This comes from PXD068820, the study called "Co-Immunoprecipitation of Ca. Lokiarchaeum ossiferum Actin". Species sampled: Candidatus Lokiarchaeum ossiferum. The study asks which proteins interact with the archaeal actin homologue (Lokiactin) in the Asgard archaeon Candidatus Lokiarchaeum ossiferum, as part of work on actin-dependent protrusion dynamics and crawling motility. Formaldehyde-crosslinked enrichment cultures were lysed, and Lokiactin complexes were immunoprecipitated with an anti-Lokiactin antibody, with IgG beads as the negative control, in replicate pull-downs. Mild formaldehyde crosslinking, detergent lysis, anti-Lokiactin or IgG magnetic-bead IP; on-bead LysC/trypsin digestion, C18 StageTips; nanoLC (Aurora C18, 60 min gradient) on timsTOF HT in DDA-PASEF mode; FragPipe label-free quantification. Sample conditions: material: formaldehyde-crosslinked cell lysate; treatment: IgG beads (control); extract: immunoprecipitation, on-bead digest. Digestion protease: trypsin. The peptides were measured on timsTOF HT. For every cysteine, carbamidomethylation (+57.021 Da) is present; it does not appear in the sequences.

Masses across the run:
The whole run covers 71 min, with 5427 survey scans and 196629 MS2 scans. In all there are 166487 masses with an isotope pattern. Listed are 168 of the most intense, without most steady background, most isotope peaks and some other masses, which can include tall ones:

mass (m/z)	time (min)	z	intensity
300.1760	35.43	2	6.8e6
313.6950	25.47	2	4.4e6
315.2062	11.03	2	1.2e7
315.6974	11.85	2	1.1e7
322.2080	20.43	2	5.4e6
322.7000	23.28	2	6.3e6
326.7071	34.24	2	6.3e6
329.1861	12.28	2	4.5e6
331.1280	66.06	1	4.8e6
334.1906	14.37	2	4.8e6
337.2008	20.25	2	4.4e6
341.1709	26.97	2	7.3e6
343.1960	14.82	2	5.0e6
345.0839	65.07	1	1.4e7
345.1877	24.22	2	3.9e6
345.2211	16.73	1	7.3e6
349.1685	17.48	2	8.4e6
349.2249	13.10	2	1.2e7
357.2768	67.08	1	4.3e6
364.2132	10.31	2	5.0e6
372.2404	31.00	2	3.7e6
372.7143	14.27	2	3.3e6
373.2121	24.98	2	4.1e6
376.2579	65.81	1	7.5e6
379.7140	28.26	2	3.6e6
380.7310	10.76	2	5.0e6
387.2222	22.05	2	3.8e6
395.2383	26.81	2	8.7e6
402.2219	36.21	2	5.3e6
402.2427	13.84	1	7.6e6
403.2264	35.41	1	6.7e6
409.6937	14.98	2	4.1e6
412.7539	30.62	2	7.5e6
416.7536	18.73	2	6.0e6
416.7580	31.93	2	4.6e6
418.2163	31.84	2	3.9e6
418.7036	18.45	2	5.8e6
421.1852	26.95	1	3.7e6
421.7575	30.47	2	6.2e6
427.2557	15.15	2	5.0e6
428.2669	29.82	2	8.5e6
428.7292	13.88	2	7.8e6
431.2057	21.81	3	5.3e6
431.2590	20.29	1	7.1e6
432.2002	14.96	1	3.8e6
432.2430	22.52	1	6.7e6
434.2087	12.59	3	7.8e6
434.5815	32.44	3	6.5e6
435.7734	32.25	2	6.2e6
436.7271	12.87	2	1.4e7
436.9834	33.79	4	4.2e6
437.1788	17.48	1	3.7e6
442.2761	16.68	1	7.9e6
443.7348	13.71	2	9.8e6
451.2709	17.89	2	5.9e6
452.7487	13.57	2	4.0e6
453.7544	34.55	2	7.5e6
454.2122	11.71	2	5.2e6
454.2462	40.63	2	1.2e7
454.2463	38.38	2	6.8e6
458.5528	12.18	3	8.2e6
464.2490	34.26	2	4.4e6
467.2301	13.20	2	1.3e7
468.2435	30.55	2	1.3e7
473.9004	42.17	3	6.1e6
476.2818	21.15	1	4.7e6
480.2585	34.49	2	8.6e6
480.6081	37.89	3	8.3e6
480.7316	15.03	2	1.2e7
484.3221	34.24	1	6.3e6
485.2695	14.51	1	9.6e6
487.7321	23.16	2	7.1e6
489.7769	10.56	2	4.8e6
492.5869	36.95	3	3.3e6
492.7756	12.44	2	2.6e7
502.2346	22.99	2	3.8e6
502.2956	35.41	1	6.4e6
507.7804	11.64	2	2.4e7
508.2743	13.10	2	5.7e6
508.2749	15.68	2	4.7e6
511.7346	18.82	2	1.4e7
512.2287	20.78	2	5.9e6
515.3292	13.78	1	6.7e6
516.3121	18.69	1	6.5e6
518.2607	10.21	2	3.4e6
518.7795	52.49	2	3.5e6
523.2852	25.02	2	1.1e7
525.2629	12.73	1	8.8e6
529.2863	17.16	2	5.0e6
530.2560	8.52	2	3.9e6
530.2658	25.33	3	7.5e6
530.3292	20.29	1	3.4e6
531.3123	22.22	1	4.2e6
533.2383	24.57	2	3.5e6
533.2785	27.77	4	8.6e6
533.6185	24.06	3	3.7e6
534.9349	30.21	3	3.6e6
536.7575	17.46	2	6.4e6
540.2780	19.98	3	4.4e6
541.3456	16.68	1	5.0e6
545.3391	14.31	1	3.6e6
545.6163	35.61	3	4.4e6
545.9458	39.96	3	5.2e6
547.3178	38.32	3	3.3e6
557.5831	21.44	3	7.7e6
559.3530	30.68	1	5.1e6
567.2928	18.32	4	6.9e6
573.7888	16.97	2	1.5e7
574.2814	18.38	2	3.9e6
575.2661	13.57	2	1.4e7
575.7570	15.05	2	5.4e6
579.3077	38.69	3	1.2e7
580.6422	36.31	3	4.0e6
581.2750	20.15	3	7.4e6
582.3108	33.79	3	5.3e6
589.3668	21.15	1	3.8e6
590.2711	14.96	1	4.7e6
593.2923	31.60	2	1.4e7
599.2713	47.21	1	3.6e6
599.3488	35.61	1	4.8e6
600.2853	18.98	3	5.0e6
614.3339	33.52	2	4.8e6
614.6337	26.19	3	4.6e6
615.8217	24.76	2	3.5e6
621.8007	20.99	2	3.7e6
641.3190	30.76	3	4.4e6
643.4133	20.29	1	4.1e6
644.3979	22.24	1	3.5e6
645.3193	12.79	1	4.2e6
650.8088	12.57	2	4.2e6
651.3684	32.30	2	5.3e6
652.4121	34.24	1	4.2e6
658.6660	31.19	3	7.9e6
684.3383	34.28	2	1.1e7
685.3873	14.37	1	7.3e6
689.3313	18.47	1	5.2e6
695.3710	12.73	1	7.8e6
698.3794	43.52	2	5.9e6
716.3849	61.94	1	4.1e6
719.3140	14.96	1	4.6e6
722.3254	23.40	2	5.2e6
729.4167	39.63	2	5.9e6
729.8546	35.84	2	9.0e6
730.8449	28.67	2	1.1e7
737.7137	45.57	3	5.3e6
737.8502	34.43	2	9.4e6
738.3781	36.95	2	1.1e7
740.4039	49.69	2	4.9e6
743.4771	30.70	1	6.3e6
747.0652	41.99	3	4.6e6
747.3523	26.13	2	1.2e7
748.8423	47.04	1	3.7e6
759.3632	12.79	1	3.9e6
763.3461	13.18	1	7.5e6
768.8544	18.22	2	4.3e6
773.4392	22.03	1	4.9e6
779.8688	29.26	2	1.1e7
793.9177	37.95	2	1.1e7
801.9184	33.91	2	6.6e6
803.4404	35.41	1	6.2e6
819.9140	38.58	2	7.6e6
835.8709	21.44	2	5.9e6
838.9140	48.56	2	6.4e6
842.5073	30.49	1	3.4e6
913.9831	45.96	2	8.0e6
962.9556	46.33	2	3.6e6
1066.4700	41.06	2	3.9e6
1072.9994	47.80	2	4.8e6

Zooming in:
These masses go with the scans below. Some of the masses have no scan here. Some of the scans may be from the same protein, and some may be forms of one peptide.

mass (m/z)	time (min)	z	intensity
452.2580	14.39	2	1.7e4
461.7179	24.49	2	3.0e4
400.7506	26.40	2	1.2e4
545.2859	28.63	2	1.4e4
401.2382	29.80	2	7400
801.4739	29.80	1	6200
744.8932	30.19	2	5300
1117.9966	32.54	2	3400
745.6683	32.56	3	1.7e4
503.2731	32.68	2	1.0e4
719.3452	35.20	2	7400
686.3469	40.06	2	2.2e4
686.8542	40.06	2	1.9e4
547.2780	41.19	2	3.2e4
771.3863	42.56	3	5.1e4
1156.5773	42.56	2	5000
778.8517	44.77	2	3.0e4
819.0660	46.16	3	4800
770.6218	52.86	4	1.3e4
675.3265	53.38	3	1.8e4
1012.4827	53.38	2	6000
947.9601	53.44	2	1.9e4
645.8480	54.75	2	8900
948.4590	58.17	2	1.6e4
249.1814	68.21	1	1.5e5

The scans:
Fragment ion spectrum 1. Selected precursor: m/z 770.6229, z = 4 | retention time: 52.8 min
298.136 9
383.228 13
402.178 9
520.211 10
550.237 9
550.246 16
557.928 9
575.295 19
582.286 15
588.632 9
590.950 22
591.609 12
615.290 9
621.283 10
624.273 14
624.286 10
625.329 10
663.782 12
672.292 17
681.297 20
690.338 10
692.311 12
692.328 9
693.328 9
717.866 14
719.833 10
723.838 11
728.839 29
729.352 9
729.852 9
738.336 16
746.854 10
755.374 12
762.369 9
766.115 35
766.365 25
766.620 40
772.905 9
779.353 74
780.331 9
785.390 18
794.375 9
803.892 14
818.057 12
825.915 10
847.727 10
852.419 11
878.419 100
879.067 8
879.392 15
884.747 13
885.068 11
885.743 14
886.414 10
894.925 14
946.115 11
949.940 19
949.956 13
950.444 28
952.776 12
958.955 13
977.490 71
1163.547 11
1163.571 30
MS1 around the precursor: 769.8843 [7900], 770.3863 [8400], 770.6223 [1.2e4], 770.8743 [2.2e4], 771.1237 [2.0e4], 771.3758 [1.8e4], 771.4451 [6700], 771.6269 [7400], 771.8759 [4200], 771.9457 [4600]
Potential peptides:
#1 VEYEPIEMYHKAPVPDDAIVCRCER via the M+3 peak | speculative
Source protein: Ferredoxin--NADP reductase (NEF87_004805, A0ABY6HYA4), if the peptide is right
Peak assignments: 766.37 -> b20+++, 780.33 -> y5, 794.38 -> b13++, 879.39 -> y6, 949.96 -> b16++

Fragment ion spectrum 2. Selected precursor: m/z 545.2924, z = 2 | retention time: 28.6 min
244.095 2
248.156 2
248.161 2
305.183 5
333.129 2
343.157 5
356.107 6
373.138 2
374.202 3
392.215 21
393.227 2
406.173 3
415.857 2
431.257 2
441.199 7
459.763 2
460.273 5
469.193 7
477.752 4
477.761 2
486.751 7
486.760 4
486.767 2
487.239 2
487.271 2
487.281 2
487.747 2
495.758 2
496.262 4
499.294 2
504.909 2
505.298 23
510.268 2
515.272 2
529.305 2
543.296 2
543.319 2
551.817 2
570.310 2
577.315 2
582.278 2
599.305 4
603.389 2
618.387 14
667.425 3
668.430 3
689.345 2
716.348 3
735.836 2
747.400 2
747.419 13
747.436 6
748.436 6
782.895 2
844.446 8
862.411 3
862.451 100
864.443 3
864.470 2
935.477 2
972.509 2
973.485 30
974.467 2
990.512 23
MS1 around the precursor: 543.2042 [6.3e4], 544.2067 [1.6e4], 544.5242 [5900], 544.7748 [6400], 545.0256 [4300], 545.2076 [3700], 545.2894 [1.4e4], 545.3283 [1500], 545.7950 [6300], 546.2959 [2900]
Potential peptides:
#1 VQDELLSGTK | firm
Source protein: Crotonobetainyl-CoA reductase (NEF87_000713, A0ABY6HLN8)
Peak assignments: 244.10 -> internal QD, 248.16 -> y2, 305.18 -> y3, 343.16 -> b3, 373.14 -> internal QDE, 374.20 -> y4-H2O, 392.22 -> y4, 486.75 -> y9-H2O++, 487.24 -> y9-NH3++, 487.28 -> y5-H2O, 495.76 -> y9++, 505.30 -> y5, 618.39 -> y6, 747.42 -> y7, 844.45 -> y8-H2O, 862.45 -> y8, 972.51 -> y9-H2O, 973.49 -> y9-NH3, 990.51 -> y9

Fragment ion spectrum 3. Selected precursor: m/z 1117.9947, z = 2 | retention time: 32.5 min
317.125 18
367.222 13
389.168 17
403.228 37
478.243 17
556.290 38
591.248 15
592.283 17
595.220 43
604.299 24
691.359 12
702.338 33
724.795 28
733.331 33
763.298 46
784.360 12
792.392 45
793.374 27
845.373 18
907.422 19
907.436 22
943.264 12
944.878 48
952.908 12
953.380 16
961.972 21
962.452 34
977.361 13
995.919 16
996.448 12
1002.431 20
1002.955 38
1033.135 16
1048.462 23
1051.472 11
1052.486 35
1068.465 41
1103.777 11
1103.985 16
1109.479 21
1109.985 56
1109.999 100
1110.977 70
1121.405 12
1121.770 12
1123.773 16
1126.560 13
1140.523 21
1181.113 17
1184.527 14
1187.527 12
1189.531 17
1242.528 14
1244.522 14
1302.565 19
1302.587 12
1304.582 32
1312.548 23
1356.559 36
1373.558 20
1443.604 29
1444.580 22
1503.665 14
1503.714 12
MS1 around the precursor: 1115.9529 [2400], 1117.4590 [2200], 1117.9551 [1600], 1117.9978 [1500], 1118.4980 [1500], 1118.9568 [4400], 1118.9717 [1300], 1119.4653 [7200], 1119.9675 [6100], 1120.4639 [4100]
Potential peptides:
#1 VGCIAMTEANHGSDTVNMEAK | good
Source protein: Crotonobetainyl-CoA reductase (NEF87_000713, A0ABY6HLN8)
Peak assignments: 317.13 -> b3, 592.28 -> y5, 733.33 -> b7, 792.39 -> y7, 907.42 -> y8, 1051.47 -> y10, 1068.47 -> y20++, 1109.48 -> precursor-NH3++, 1184.53 -> b11, 1302.57 -> y12, 1356.56 -> y13-NH3, 1443.60 -> b14

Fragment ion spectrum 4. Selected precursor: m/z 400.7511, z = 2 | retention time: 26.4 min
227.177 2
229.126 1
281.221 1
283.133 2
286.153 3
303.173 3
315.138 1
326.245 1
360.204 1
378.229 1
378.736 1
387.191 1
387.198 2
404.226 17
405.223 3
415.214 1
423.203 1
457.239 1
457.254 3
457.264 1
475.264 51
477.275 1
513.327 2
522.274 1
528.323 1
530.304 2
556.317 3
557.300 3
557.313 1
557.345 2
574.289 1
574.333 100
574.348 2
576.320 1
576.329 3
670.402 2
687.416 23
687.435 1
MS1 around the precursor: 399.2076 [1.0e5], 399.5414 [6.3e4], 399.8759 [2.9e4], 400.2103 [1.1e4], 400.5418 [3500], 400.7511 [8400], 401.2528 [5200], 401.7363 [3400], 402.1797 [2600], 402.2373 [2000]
Potential peptides:
#1 LLVATGAR | firm
Source protein: Ferredoxin--NADP reductase (NEF87_004805, A0ABY6HYA4)
Peak assignments: 227.18 -> b2, 286.15 -> y3-NH3, 326.25 -> b3, 387.20 -> y4-NH3, 404.23 -> y4, 457.25 -> y5-H2O, 475.26 -> y5, 556.32 -> y6-H2O, 557.30 -> y6-NH3, 574.33 -> y6, 687.42 -> y7

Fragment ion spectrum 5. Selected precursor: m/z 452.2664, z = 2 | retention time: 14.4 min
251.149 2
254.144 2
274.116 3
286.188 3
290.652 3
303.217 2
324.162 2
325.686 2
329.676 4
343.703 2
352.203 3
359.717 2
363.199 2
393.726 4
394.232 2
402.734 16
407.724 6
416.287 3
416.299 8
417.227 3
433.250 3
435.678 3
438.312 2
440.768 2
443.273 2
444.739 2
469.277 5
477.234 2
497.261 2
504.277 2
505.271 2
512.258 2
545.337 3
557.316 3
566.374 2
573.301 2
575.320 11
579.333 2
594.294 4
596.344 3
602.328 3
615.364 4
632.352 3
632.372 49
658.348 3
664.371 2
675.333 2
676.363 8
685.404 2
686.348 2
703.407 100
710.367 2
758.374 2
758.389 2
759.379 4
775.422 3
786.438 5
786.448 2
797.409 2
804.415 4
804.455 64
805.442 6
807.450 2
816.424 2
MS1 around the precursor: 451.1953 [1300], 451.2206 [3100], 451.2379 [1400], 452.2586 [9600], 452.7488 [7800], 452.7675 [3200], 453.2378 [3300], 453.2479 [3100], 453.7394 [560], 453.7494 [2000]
Potential peptides:
#1 VTASEIRK | firm
Source protein: Ferredoxin--NADP reductase (NEF87_004805, A0ABY6HYA4)
Peak assignments: 286.19 -> y2-NH3, 303.22 -> y2, 352.20 -> y6++, 393.73 -> y7-H2O++, 402.73 -> y7++, 416.30 -> y3, 545.34 -> y4, 632.37 -> y5, 685.40 -> y6-H2O, 703.41 -> y6, 786.45 -> y7-H2O, 804.46 -> y7

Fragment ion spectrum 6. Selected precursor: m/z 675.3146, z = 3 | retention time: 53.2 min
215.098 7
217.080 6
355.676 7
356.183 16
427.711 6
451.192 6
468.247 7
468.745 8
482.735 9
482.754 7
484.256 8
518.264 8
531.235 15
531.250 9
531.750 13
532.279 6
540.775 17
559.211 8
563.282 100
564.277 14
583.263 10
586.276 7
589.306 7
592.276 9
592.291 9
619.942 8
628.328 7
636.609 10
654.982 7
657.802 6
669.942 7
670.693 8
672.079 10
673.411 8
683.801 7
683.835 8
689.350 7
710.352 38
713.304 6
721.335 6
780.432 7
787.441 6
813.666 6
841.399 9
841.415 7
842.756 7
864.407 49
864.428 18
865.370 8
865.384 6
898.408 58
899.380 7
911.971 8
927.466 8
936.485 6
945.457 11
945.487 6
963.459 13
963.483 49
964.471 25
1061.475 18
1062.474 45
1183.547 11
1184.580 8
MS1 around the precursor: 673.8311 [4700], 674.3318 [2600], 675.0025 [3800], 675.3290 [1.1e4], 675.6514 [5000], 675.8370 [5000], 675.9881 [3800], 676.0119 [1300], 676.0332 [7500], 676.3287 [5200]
Potential peptides:
#1 KINYETDVYGMFPDFGK | good
Source protein: Crotonobetainyl-CoA reductase (NEF87_000713, A0ABY6HLN8)
Peak assignments: 217.08 -> internal TD, 355.68 -> y6++, 531.24 -> y9++, 563.28 -> y5, 592.29 -> b10++, 657.80 -> b11++, 710.35 -> y6, 841.40 -> y7, 864.41 -> b7, 898.41 -> y8, 945.46 -> b8-H2O, 963.48 -> b8, 1061.48 -> y9, 1183.55 -> b10

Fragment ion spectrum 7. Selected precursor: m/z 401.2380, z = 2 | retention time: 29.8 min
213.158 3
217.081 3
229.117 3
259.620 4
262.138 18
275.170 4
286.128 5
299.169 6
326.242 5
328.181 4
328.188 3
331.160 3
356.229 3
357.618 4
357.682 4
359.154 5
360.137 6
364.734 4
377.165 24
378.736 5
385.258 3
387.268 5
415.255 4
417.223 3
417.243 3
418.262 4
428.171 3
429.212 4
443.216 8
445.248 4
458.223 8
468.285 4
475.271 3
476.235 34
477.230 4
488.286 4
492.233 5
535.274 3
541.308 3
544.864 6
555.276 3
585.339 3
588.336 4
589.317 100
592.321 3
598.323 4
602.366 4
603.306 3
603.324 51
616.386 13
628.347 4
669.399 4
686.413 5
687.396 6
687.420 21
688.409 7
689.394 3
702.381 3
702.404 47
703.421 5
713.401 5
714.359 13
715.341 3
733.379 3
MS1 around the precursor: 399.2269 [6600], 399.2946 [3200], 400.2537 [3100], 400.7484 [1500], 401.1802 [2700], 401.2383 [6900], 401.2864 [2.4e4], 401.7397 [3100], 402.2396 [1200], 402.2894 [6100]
Potential peptides:
#1 VLLVDDK | good
Source protein: Ferredoxin--NADP reductase (NEF87_004805, A0ABY6HYA4)
Peak assignments: 213.16 -> b2, 262.14 -> y2, 326.24 -> b3, 328.19 -> internal LVD, 359.15 -> y3-H2O, 360.14 -> y3-NH3, 377.17 -> y3, 458.22 -> y4-H2O, 476.24 -> y4, 589.32 -> y5, 702.40 -> y6

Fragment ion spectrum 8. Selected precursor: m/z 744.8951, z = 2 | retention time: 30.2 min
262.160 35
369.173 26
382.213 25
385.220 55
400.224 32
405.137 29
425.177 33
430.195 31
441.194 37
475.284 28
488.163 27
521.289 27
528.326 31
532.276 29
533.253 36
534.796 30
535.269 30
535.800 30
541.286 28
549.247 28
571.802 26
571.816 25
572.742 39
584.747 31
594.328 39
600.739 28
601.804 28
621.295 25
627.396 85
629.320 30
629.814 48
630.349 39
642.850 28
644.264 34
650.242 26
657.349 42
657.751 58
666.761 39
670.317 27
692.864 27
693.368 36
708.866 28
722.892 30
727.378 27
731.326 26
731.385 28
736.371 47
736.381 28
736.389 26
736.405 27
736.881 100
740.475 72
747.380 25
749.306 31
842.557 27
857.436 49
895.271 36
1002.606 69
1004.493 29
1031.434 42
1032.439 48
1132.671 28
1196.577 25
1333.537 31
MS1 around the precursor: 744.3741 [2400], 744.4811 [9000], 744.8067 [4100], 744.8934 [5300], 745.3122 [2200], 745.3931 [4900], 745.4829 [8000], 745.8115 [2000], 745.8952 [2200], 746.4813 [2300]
Potential peptides:
#1 DNQEYVLVKPQR | firm
Source protein: Ferredoxin--NADP reductase (NEF87_004805, A0ABY6HYA4)
Peak assignments: 400.22 -> y3, 528.33 -> y4, 627.40 -> y5, 630.35 -> y10++, 650.24 -> b5, 736.38 -> precursor-NH3++, 740.48 -> y6, 749.31 -> b6, 1002.61 -> y8

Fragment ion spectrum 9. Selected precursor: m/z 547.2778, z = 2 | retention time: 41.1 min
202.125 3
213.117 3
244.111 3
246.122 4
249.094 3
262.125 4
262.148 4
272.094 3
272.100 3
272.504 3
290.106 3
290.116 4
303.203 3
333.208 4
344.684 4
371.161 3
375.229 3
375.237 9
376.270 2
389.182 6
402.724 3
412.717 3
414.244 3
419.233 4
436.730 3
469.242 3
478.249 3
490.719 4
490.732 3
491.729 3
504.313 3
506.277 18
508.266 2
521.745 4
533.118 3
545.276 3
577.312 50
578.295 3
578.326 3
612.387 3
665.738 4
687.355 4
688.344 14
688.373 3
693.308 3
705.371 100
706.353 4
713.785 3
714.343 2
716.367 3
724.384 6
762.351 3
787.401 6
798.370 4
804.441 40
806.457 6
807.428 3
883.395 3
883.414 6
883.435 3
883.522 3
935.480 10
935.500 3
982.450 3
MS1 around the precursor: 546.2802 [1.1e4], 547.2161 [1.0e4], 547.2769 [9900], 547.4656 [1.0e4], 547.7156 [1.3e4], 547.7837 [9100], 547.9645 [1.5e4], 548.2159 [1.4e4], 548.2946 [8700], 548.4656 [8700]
Potential peptides:
#1 GTMVQAMLSR | firm
Source protein: Crotonobetainyl-CoA reductase (NEF87_000713, A0ABY6HLN8)
Peak assignments: 262.13 -> a3, 262.15 -> y2, 290.12 -> b3, 375.24 -> y3, 389.18 -> b4, 402.72 -> y7++, 506.28 -> y4, 577.31 -> y5, 687.36 -> y6-H2O, 688.34 -> y6-NH3, 705.37 -> y6, 787.40 -> y7-NH3, 804.44 -> y7, 935.48 -> y8

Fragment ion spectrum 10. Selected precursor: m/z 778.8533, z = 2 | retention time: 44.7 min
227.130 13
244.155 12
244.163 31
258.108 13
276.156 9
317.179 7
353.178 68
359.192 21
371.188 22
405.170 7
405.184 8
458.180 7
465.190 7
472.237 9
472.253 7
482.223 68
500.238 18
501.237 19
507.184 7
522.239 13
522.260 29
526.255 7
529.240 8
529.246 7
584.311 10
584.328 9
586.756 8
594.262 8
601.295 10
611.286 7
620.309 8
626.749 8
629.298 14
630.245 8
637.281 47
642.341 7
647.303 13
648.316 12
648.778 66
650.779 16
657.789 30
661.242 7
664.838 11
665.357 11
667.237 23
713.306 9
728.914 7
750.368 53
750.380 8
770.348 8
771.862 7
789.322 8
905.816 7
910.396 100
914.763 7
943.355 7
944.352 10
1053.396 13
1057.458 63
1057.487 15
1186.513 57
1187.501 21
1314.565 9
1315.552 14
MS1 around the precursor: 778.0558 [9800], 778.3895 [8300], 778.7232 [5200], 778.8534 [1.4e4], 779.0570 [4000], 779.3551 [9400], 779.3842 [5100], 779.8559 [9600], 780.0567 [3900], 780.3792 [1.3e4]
Potential peptides:
#1 ELQEFCIDYDPK | firm
Source protein: Crotonobetainyl-CoA reductase (NEF87_000713, A0ABY6HLN8)
Peak assignments: 244.16 -> y2, 258.11 -> internal QE, 353.18 -> b3-H2O, 359.19 -> y3, 371.19 -> b3, 472.24 -> a4, 482.22 -> b4-H2O, 500.24 -> b4, 522.26 -> y4, 529.24 -> y8++, 629.30 -> b5-H2O, 637.28 -> y5, 647.30 -> b5, 648.78 -> y10-H2O++, 657.79 -> y10++, 750.37 -> y6, 770.35 -> precursor-NH3++, 789.32 -> b6-H2O, 910.40 -> y7, 1057.46 -> y8, 1186.51 -> y9, 1314.57 -> y10

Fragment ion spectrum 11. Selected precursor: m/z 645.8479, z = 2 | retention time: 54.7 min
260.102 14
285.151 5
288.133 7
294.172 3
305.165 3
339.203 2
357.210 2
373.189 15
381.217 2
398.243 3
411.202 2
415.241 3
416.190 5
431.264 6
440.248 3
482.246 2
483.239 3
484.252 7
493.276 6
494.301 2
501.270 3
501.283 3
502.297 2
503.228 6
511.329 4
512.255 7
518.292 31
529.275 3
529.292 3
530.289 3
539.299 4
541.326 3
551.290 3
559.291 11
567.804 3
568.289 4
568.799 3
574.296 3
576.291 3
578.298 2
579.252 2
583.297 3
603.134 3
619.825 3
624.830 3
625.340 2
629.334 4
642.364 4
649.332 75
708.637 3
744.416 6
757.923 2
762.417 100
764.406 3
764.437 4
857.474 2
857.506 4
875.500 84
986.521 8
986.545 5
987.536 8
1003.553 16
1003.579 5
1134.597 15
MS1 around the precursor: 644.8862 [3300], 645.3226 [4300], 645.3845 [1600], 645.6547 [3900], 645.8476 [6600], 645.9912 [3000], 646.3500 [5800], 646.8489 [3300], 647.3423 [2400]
Potential peptides:
#1 GVMQLIMSGNLK | firm
Source protein: Crotonobetainyl-CoA reductase (NEF87_000713, A0ABY6HLN8)
Peak assignments: 288.13 -> b3, 357.21 -> y3-NH3, 373.19 -> internal MQL, 416.19 -> b4, 431.26 -> y4, 493.28 -> y9-H2O++, 501.27 -> y5-NH3, 501.28 -> a5, 512.26 -> b5-NH3, 518.29 -> y5, 529.28 -> b5, 559.29 -> y10-NH3++, 567.80 -> y10++, 625.34 -> b6-NH3, 642.36 -> b6, 649.33 -> y6, 762.42 -> y7, 875.50 -> y8, 1003.55 -> y9, 1134.60 -> y10

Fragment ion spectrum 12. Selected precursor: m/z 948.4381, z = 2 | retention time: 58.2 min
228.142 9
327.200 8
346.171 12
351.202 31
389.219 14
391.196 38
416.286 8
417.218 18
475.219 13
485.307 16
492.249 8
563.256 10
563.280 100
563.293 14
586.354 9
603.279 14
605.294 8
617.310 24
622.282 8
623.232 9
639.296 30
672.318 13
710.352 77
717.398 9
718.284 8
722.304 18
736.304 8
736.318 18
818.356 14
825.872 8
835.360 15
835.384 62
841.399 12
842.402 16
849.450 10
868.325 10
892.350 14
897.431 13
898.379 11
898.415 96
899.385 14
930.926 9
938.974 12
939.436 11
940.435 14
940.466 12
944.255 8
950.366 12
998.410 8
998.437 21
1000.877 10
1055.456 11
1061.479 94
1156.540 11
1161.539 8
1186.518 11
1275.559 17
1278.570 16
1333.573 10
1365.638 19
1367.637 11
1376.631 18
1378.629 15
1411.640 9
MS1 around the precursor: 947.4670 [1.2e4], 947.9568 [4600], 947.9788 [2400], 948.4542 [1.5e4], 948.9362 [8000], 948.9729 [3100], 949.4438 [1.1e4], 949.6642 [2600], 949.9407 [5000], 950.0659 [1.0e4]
Relative to scan 6, the neutral mass is about 128.06 Da lighter. Shared peaks include scan 6's y5, y6, y7, y8 and y9.
Potential peptides:
#1 INYETDVYGMFPDFGK | firm
Source protein: Crotonobetainyl-CoA reductase (NEF87_000713, A0ABY6HLN8)
Peak assignments: 351.20 -> y3, 391.20 -> b3, 563.28 -> y5, 603.28 -> b5-H2O, 710.35 -> y6, 736.32 -> b6, 818.36 -> b7-NH3, 825.87 -> y14-H2O++, 835.38 -> b7, 841.40 -> y7, 898.42 -> y8, 939.44 -> precursor-H2O++, 998.44 -> b8, 1055.46 -> b9, 1061.48 -> y9, 1186.52 -> b10, 1275.56 -> y11, 1333.57 -> b11, 1376.63 -> y12
Another precursor seems to contribute: IATMISEAETMMTPLQK, charge 2, m/z 947.97; its peaks: 417.22 -> b4, 485.31 -> y4, 586.35 -> y5, 717.40 -> y6, 1365.64 -> y12

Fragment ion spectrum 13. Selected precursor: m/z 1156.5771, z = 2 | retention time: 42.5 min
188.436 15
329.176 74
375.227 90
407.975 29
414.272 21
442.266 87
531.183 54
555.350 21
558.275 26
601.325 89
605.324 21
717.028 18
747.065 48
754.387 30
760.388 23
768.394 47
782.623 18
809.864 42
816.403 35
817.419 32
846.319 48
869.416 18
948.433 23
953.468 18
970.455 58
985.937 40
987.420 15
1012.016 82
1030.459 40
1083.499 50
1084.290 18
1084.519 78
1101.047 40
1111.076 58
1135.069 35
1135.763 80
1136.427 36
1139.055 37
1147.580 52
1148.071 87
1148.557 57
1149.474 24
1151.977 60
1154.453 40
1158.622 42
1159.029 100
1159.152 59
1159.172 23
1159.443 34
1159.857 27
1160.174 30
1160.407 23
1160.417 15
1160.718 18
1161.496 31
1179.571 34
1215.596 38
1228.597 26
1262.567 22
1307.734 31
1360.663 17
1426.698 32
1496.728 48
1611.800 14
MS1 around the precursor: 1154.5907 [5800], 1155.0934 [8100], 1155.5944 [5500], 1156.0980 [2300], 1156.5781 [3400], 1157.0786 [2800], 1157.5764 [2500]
Potential peptides:
#1 LASGILCGNPTFQHGGTPELDK | good
Source protein: Crotonobetainyl-CoA reductase (NEF87_000713, A0ABY6HLN8)
Peak assignments: 375.23 -> y3, 414.27 -> a5, 442.27 -> b5, 555.35 -> b6, 601.33 -> y5, 754.39 -> b8-H2O, 816.40 -> y8, 869.42 -> b9-NH3, 953.47 -> y9, 1228.60 -> y11, 1426.70 -> y13, 1496.73 -> b14

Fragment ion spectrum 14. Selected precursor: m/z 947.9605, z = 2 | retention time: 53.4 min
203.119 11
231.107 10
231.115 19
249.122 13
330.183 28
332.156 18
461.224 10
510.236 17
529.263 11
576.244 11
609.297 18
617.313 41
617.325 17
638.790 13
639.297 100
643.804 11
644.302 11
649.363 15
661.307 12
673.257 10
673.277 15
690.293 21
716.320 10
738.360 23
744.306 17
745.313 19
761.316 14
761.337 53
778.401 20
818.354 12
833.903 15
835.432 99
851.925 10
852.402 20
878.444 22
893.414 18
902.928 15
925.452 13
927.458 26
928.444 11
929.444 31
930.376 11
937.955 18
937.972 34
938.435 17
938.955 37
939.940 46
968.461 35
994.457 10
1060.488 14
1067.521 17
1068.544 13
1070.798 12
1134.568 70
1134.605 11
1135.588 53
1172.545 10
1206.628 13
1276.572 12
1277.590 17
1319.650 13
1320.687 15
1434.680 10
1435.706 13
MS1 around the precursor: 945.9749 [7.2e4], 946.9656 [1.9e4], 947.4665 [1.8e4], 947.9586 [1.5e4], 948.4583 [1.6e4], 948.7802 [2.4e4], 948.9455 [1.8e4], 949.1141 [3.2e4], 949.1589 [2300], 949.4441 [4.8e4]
Potential peptides:
#1 VMVMDNAGELGEFEVVR | firm
Source protein: Ferredoxin--NADP reductase (NEF87_004805, A0ABY6HYA4)
Peak assignments: 203.12 -> a2, 231.12 -> b2, 330.18 -> b3, 461.22 -> b4, 576.24 -> b5, 649.36 -> y5, 673.28 -> b6-NH3, 690.29 -> b6, 744.31 -> b7-NH3, 761.34 -> b7, 778.40 -> y6, 818.35 -> b8, 835.43 -> y7, 930.38 -> b9-NH3, 938.96 -> precursor-H2O++, 1060.49 -> b10, 1134.57 -> y10, 1319.65 -> y12, 1434.68 -> y13

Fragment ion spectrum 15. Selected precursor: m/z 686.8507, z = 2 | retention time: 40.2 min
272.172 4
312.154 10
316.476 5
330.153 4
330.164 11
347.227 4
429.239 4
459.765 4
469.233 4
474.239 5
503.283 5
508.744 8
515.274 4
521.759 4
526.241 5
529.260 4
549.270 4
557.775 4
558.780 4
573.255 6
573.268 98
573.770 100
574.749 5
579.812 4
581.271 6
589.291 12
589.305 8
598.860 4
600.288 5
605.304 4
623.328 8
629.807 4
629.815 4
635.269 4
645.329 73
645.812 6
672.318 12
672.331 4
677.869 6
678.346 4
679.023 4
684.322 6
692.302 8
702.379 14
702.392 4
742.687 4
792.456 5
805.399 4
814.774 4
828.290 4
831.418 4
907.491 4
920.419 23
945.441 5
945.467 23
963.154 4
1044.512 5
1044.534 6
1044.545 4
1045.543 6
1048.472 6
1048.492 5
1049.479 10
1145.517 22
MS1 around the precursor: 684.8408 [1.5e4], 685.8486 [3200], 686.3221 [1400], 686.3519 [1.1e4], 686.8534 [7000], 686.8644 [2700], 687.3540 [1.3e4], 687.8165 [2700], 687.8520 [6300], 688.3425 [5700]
Potential peptides:
#1 IIPQDIEEQMR via the M+1 peak | firm
Source protein: Crotonobetainyl-CoA reductase (NEF87_000713, A0ABY6HLN8)
Peak assignments: 573.27 -> y9++, 573.77 -> y9++ isotope, 629.81 -> y10++, 692.30 -> y5, 805.40 -> y6, 920.42 -> y7, 1048.47 -> y8, 1049.48 -> y8 isotope, 1145.52 -> y9

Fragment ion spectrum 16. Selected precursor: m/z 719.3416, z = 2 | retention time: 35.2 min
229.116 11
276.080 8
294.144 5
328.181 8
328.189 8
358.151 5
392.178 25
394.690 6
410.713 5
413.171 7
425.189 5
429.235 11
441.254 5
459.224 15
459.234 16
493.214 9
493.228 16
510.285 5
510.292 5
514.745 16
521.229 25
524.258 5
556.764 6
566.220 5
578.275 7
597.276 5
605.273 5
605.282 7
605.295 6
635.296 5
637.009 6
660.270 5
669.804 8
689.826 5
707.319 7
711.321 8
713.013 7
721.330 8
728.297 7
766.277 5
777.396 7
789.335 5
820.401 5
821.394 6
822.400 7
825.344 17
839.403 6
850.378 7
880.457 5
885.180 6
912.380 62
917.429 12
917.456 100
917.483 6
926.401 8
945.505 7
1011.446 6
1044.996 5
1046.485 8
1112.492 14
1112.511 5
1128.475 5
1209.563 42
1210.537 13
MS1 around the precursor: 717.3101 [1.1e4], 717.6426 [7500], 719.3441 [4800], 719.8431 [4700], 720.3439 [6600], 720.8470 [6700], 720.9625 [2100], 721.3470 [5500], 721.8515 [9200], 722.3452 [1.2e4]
Potential peptides:
#1 VEYEPIEMYHK | firm
Source protein: Ferredoxin--NADP reductase (NEF87_004805, A0ABY6HYA4)
Peak assignments: 229.12 -> b2, 392.18 -> b3, 459.23 -> y7++, 493.23 -> a4, 514.75 -> y8-H2O++, 521.23 -> b4, 578.28 -> y4, 605.28 -> y9++, 669.80 -> y10++, 707.32 -> y5, 820.40 -> y6, 917.46 -> y7, 1046.49 -> y8, 1209.56 -> y9

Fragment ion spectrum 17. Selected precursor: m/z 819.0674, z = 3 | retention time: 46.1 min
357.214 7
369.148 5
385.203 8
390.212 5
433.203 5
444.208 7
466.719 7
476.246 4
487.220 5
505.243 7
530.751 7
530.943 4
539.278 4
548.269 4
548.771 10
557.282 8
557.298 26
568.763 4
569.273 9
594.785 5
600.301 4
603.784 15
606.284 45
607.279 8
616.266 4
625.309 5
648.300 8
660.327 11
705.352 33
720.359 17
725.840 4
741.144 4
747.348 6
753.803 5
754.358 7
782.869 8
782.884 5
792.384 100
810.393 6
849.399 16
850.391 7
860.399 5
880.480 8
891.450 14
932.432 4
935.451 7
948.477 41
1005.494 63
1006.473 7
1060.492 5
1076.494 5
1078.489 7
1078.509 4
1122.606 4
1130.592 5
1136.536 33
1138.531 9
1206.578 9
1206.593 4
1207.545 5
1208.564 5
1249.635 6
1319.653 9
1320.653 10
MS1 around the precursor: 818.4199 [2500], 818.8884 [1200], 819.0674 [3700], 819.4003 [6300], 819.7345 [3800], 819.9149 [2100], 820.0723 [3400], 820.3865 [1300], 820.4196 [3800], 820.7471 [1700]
Potential peptides:
#1 LAAETAYETQQLMGGVSVTDNTR | firm
Source protein: Crotonobetainyl-CoA reductase (NEF87_000713, A0ABY6HLN8)
Peak assignments: 357.21 -> a4, 385.20 -> b4, 390.21 -> y3, 487.22 -> y4-H2O, 505.24 -> y4, 539.28 -> b6-H2O, 557.30 -> b6, 568.76 -> y11++, 606.28 -> y5, 625.31 -> y12++, 705.35 -> y6, 720.36 -> b7, 792.38 -> y7, 849.40 -> b8, 891.45 -> y8, 932.43 -> b9-H2O, 948.48 -> y9, 1005.49 -> y10, 1060.49 -> b10-H2O, 1078.51 -> b10, 1136.54 -> y11, 1206.58 -> b11, 1249.64 -> y12, 1319.65 -> b12, 1320.65 -> b12 isotope

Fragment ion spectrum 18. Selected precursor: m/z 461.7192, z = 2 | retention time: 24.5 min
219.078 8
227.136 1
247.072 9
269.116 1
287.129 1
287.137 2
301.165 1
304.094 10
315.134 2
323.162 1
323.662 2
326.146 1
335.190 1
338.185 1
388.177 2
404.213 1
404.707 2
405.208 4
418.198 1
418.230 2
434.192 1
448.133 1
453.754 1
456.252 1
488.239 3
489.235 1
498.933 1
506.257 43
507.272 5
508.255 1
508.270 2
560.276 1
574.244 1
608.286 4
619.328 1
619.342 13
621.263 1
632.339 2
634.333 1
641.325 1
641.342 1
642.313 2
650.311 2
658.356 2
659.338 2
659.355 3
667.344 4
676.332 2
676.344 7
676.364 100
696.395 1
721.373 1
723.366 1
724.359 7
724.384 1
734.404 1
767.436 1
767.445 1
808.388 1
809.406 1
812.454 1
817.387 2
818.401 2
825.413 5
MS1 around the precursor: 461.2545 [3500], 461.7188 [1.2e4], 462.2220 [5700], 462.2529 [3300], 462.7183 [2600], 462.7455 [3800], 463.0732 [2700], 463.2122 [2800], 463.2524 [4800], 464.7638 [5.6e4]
Potential peptides:
#1 DMGITTER | firm
Source protein: Crotonobetainyl-CoA reductase (NEF87_000713, A0ABY6HLN8)
Peak assignments: 219.08 -> a2, 247.07 -> b2, 287.14 -> y2-NH3, 301.17 -> y5-H2O++, 304.09 -> b3, 388.18 -> y3-NH3, 404.21 -> y7++, 405.21 -> y3, 488.24 -> y4-H2O, 489.24 -> y4-NH3, 506.26 -> y4, 619.34 -> y5, 658.36 -> y6-H2O, 659.34 -> y6-NH3, 676.36 -> y6

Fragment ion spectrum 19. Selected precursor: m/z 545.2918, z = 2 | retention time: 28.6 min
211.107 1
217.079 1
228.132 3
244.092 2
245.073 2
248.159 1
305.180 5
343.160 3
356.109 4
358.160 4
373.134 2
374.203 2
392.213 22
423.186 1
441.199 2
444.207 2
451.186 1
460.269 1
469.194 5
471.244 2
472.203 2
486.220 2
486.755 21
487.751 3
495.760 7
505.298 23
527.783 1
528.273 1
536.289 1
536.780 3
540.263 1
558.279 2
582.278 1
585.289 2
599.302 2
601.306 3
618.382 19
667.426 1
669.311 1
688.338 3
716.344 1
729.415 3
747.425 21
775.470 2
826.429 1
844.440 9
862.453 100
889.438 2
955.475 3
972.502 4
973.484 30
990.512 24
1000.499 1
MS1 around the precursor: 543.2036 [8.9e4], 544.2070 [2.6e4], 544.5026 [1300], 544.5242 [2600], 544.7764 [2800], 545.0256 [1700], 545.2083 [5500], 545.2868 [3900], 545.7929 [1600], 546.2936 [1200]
Same precursor as scan 2 and at about the same time. Shared peaks include that scan's y3, y4, y5, y6, y7, y8, y9 and y9++.
Potential peptides:
#1 VQDELLSGTK | firm
Source protein: Crotonobetainyl-CoA reductase (NEF87_000713, A0ABY6HLN8)
Peak assignments: 211.11 -> b2-NH3, 228.13 -> b2, 244.09 -> internal QD, 248.16 -> y2, 305.18 -> y3, 343.16 -> b3, 358.16 -> internal DEL, 373.13 -> internal QDE, 374.20 -> y4-H2O, 392.21 -> y4, 444.21 -> a4, 471.24 -> internal DELL, 472.20 -> b4, 486.22 -> internal QDEL, 486.76 -> y9-H2O++, 495.76 -> y9++, 505.30 -> y5, 536.29 -> precursor-H2O++, 536.78 -> precursor-NH3++, 585.29 -> b5, 618.38 -> y6, 729.42 -> y7-H2O, 747.43 -> y7, 844.44 -> y8-H2O, 862.45 -> y8, 972.50 -> y9-H2O, 973.48 -> y9-NH3, 990.51 -> y9

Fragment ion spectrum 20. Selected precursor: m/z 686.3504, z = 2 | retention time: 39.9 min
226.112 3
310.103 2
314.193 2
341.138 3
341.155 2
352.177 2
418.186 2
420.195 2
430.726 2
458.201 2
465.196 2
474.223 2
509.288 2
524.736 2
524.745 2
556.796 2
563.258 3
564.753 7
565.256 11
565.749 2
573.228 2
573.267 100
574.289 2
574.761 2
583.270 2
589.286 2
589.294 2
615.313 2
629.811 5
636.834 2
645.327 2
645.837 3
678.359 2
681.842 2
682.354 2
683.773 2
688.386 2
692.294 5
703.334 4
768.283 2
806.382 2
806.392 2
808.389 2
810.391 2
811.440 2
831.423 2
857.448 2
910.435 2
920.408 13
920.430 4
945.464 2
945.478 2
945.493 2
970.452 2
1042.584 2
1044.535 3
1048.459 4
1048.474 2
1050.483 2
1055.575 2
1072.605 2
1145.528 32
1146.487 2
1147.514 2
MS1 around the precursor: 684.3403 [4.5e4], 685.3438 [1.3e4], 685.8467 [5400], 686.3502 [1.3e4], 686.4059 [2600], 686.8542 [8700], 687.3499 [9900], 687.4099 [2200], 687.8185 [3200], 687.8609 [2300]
Potential peptides:
#1 IIPQDIEEQMR | firm
Source protein: Crotonobetainyl-CoA reductase (NEF87_000713, A0ABY6HLN8)
Peak assignments: 524.74 -> y8++, 563.26 -> y4, 564.75 -> y9-NH3++, 573.27 -> y9++, 583.27 -> internal PQDIE, 629.81 -> y10++, 692.29 -> y5, 920.41 -> y7, 1048.47 -> y8, 1145.53 -> y9

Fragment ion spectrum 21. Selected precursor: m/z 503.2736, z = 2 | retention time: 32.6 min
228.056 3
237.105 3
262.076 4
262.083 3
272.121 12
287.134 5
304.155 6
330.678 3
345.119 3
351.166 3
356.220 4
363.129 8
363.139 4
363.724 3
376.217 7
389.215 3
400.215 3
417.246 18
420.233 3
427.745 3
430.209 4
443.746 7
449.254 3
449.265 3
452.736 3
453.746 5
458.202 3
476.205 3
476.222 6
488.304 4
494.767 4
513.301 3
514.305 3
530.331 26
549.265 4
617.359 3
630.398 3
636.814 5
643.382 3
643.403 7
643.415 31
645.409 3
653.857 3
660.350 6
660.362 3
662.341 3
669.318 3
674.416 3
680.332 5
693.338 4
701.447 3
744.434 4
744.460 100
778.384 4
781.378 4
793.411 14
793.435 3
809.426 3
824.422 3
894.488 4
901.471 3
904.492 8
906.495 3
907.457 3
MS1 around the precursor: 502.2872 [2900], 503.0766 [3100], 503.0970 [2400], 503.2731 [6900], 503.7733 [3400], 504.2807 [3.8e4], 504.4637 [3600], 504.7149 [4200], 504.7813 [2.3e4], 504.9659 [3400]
Potential peptides:
#1 TCTILIER | firm
Source protein: Ferredoxin--NADP reductase (NEF87_004805, A0ABY6HYA4)
Peak assignments: 262.08 -> b2, 287.13 -> y2-NH3, 345.12 -> b3-H2O, 356.22 -> internal LIE, 363.13 -> b3, 363.72 -> y6-H2O++, 400.22 -> y3-NH3, 417.25 -> y3, 443.75 -> y7-H2O++, 458.20 -> b4-H2O, 476.22 -> b4, 494.77 -> precursor-NH3++, 513.30 -> y4-NH3, 530.33 -> y4, 643.42 -> y5, 744.46 -> y6, 904.49 -> y7

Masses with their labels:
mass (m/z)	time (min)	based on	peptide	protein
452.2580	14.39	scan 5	VTASEIRK	Ferredoxin--NADP reductase (A0ABY6HYA4)
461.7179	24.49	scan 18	DMGITTER	Crotonobetainyl-CoA reductase (A0ABY6HLN8)
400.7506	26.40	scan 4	LLVATGAR	Ferredoxin--NADP reductase (A0ABY6HYA4)
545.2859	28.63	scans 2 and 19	VQDELLSGTK	Crotonobetainyl-CoA reductase (A0ABY6HLN8)
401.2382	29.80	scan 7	VLLVDDK	Ferredoxin--NADP reductase (A0ABY6HYA4)
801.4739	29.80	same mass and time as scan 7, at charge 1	VLLVDDK	Ferredoxin--NADP reductase (A0ABY6HYA4)
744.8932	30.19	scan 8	DNQEYVLVKPQR	Ferredoxin--NADP reductase (A0ABY6HYA4)
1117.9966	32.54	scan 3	VGCIAMTEANHGSDTVNMEAK	Crotonobetainyl-CoA reductase (A0ABY6HLN8)
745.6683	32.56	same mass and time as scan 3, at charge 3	VGCIAMTEANHGSDTVNMEAK	Crotonobetainyl-CoA reductase (A0ABY6HLN8)
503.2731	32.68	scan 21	TCTILIER	Ferredoxin--NADP reductase (A0ABY6HYA4)
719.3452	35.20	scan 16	VEYEPIEMYHK	Ferredoxin--NADP reductase (A0ABY6HYA4)
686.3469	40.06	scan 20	IIPQDIEEQMR	Crotonobetainyl-CoA reductase (A0ABY6HLN8)
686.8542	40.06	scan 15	IIPQDIEEQMR via the M+1 peak	Crotonobetainyl-CoA reductase (A0ABY6HLN8)
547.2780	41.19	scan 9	GTMVQAMLSR	Crotonobetainyl-CoA reductase (A0ABY6HLN8)
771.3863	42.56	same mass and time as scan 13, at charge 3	LASGILCGNPTFQHGGTPELDK	Crotonobetainyl-CoA reductase (A0ABY6HLN8)
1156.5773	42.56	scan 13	LASGILCGNPTFQHGGTPELDK	Crotonobetainyl-CoA reductase (A0ABY6HLN8)
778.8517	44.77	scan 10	ELQEFCIDYDPK	Crotonobetainyl-CoA reductase (A0ABY6HLN8)
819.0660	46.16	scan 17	LAAETAYETQQLMGGVSVTDNTR	Crotonobetainyl-CoA reductase (A0ABY6HLN8)
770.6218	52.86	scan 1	VEYEPIEMYHKAPVPDDAIVCRCER via the M+3 peak (only a guess)	Ferredoxin--NADP reductase (A0ABY6HYA4), if the peptide is right
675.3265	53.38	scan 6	KINYETDVYGMFPDFGK	Crotonobetainyl-CoA reductase (A0ABY6HLN8)
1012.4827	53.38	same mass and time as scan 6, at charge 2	KINYETDVYGMFPDFGK	Crotonobetainyl-CoA reductase (A0ABY6HLN8)
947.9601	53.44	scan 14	VMVMDNAGELGEFEVVR	Ferredoxin--NADP reductase (A0ABY6HYA4)
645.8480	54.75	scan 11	GVMQLIMSGNLK	Crotonobetainyl-CoA reductase (A0ABY6HLN8)
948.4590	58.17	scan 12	INYETDVYGMFPDFGK	Crotonobetainyl-CoA reductase (A0ABY6HLN8)
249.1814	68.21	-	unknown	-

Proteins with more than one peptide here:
- Scans 2, 3, 6, 9, 10, 11, 12, 13, 15, 17, 18, 19 and 20: 11 peptides of Crotonobetainyl-CoA reductase (NEF87_000713, A0ABY6HLN8). These scans cover residues 18-28, 54-81, 121-173, 212-229, 373-395 and 414-425 of its 431 residues.
- Scans 4, 5, 7, 8, 14, 16 and 21: 7 peptides of Ferredoxin--NADP reductase (NEF87_004805, A0ABY6HYA4). These scans cover residues 144-150, 216-235, 540-556, 590-600, 615-622 and 649-656 of its 694 residues. Scan 1 may belong here too.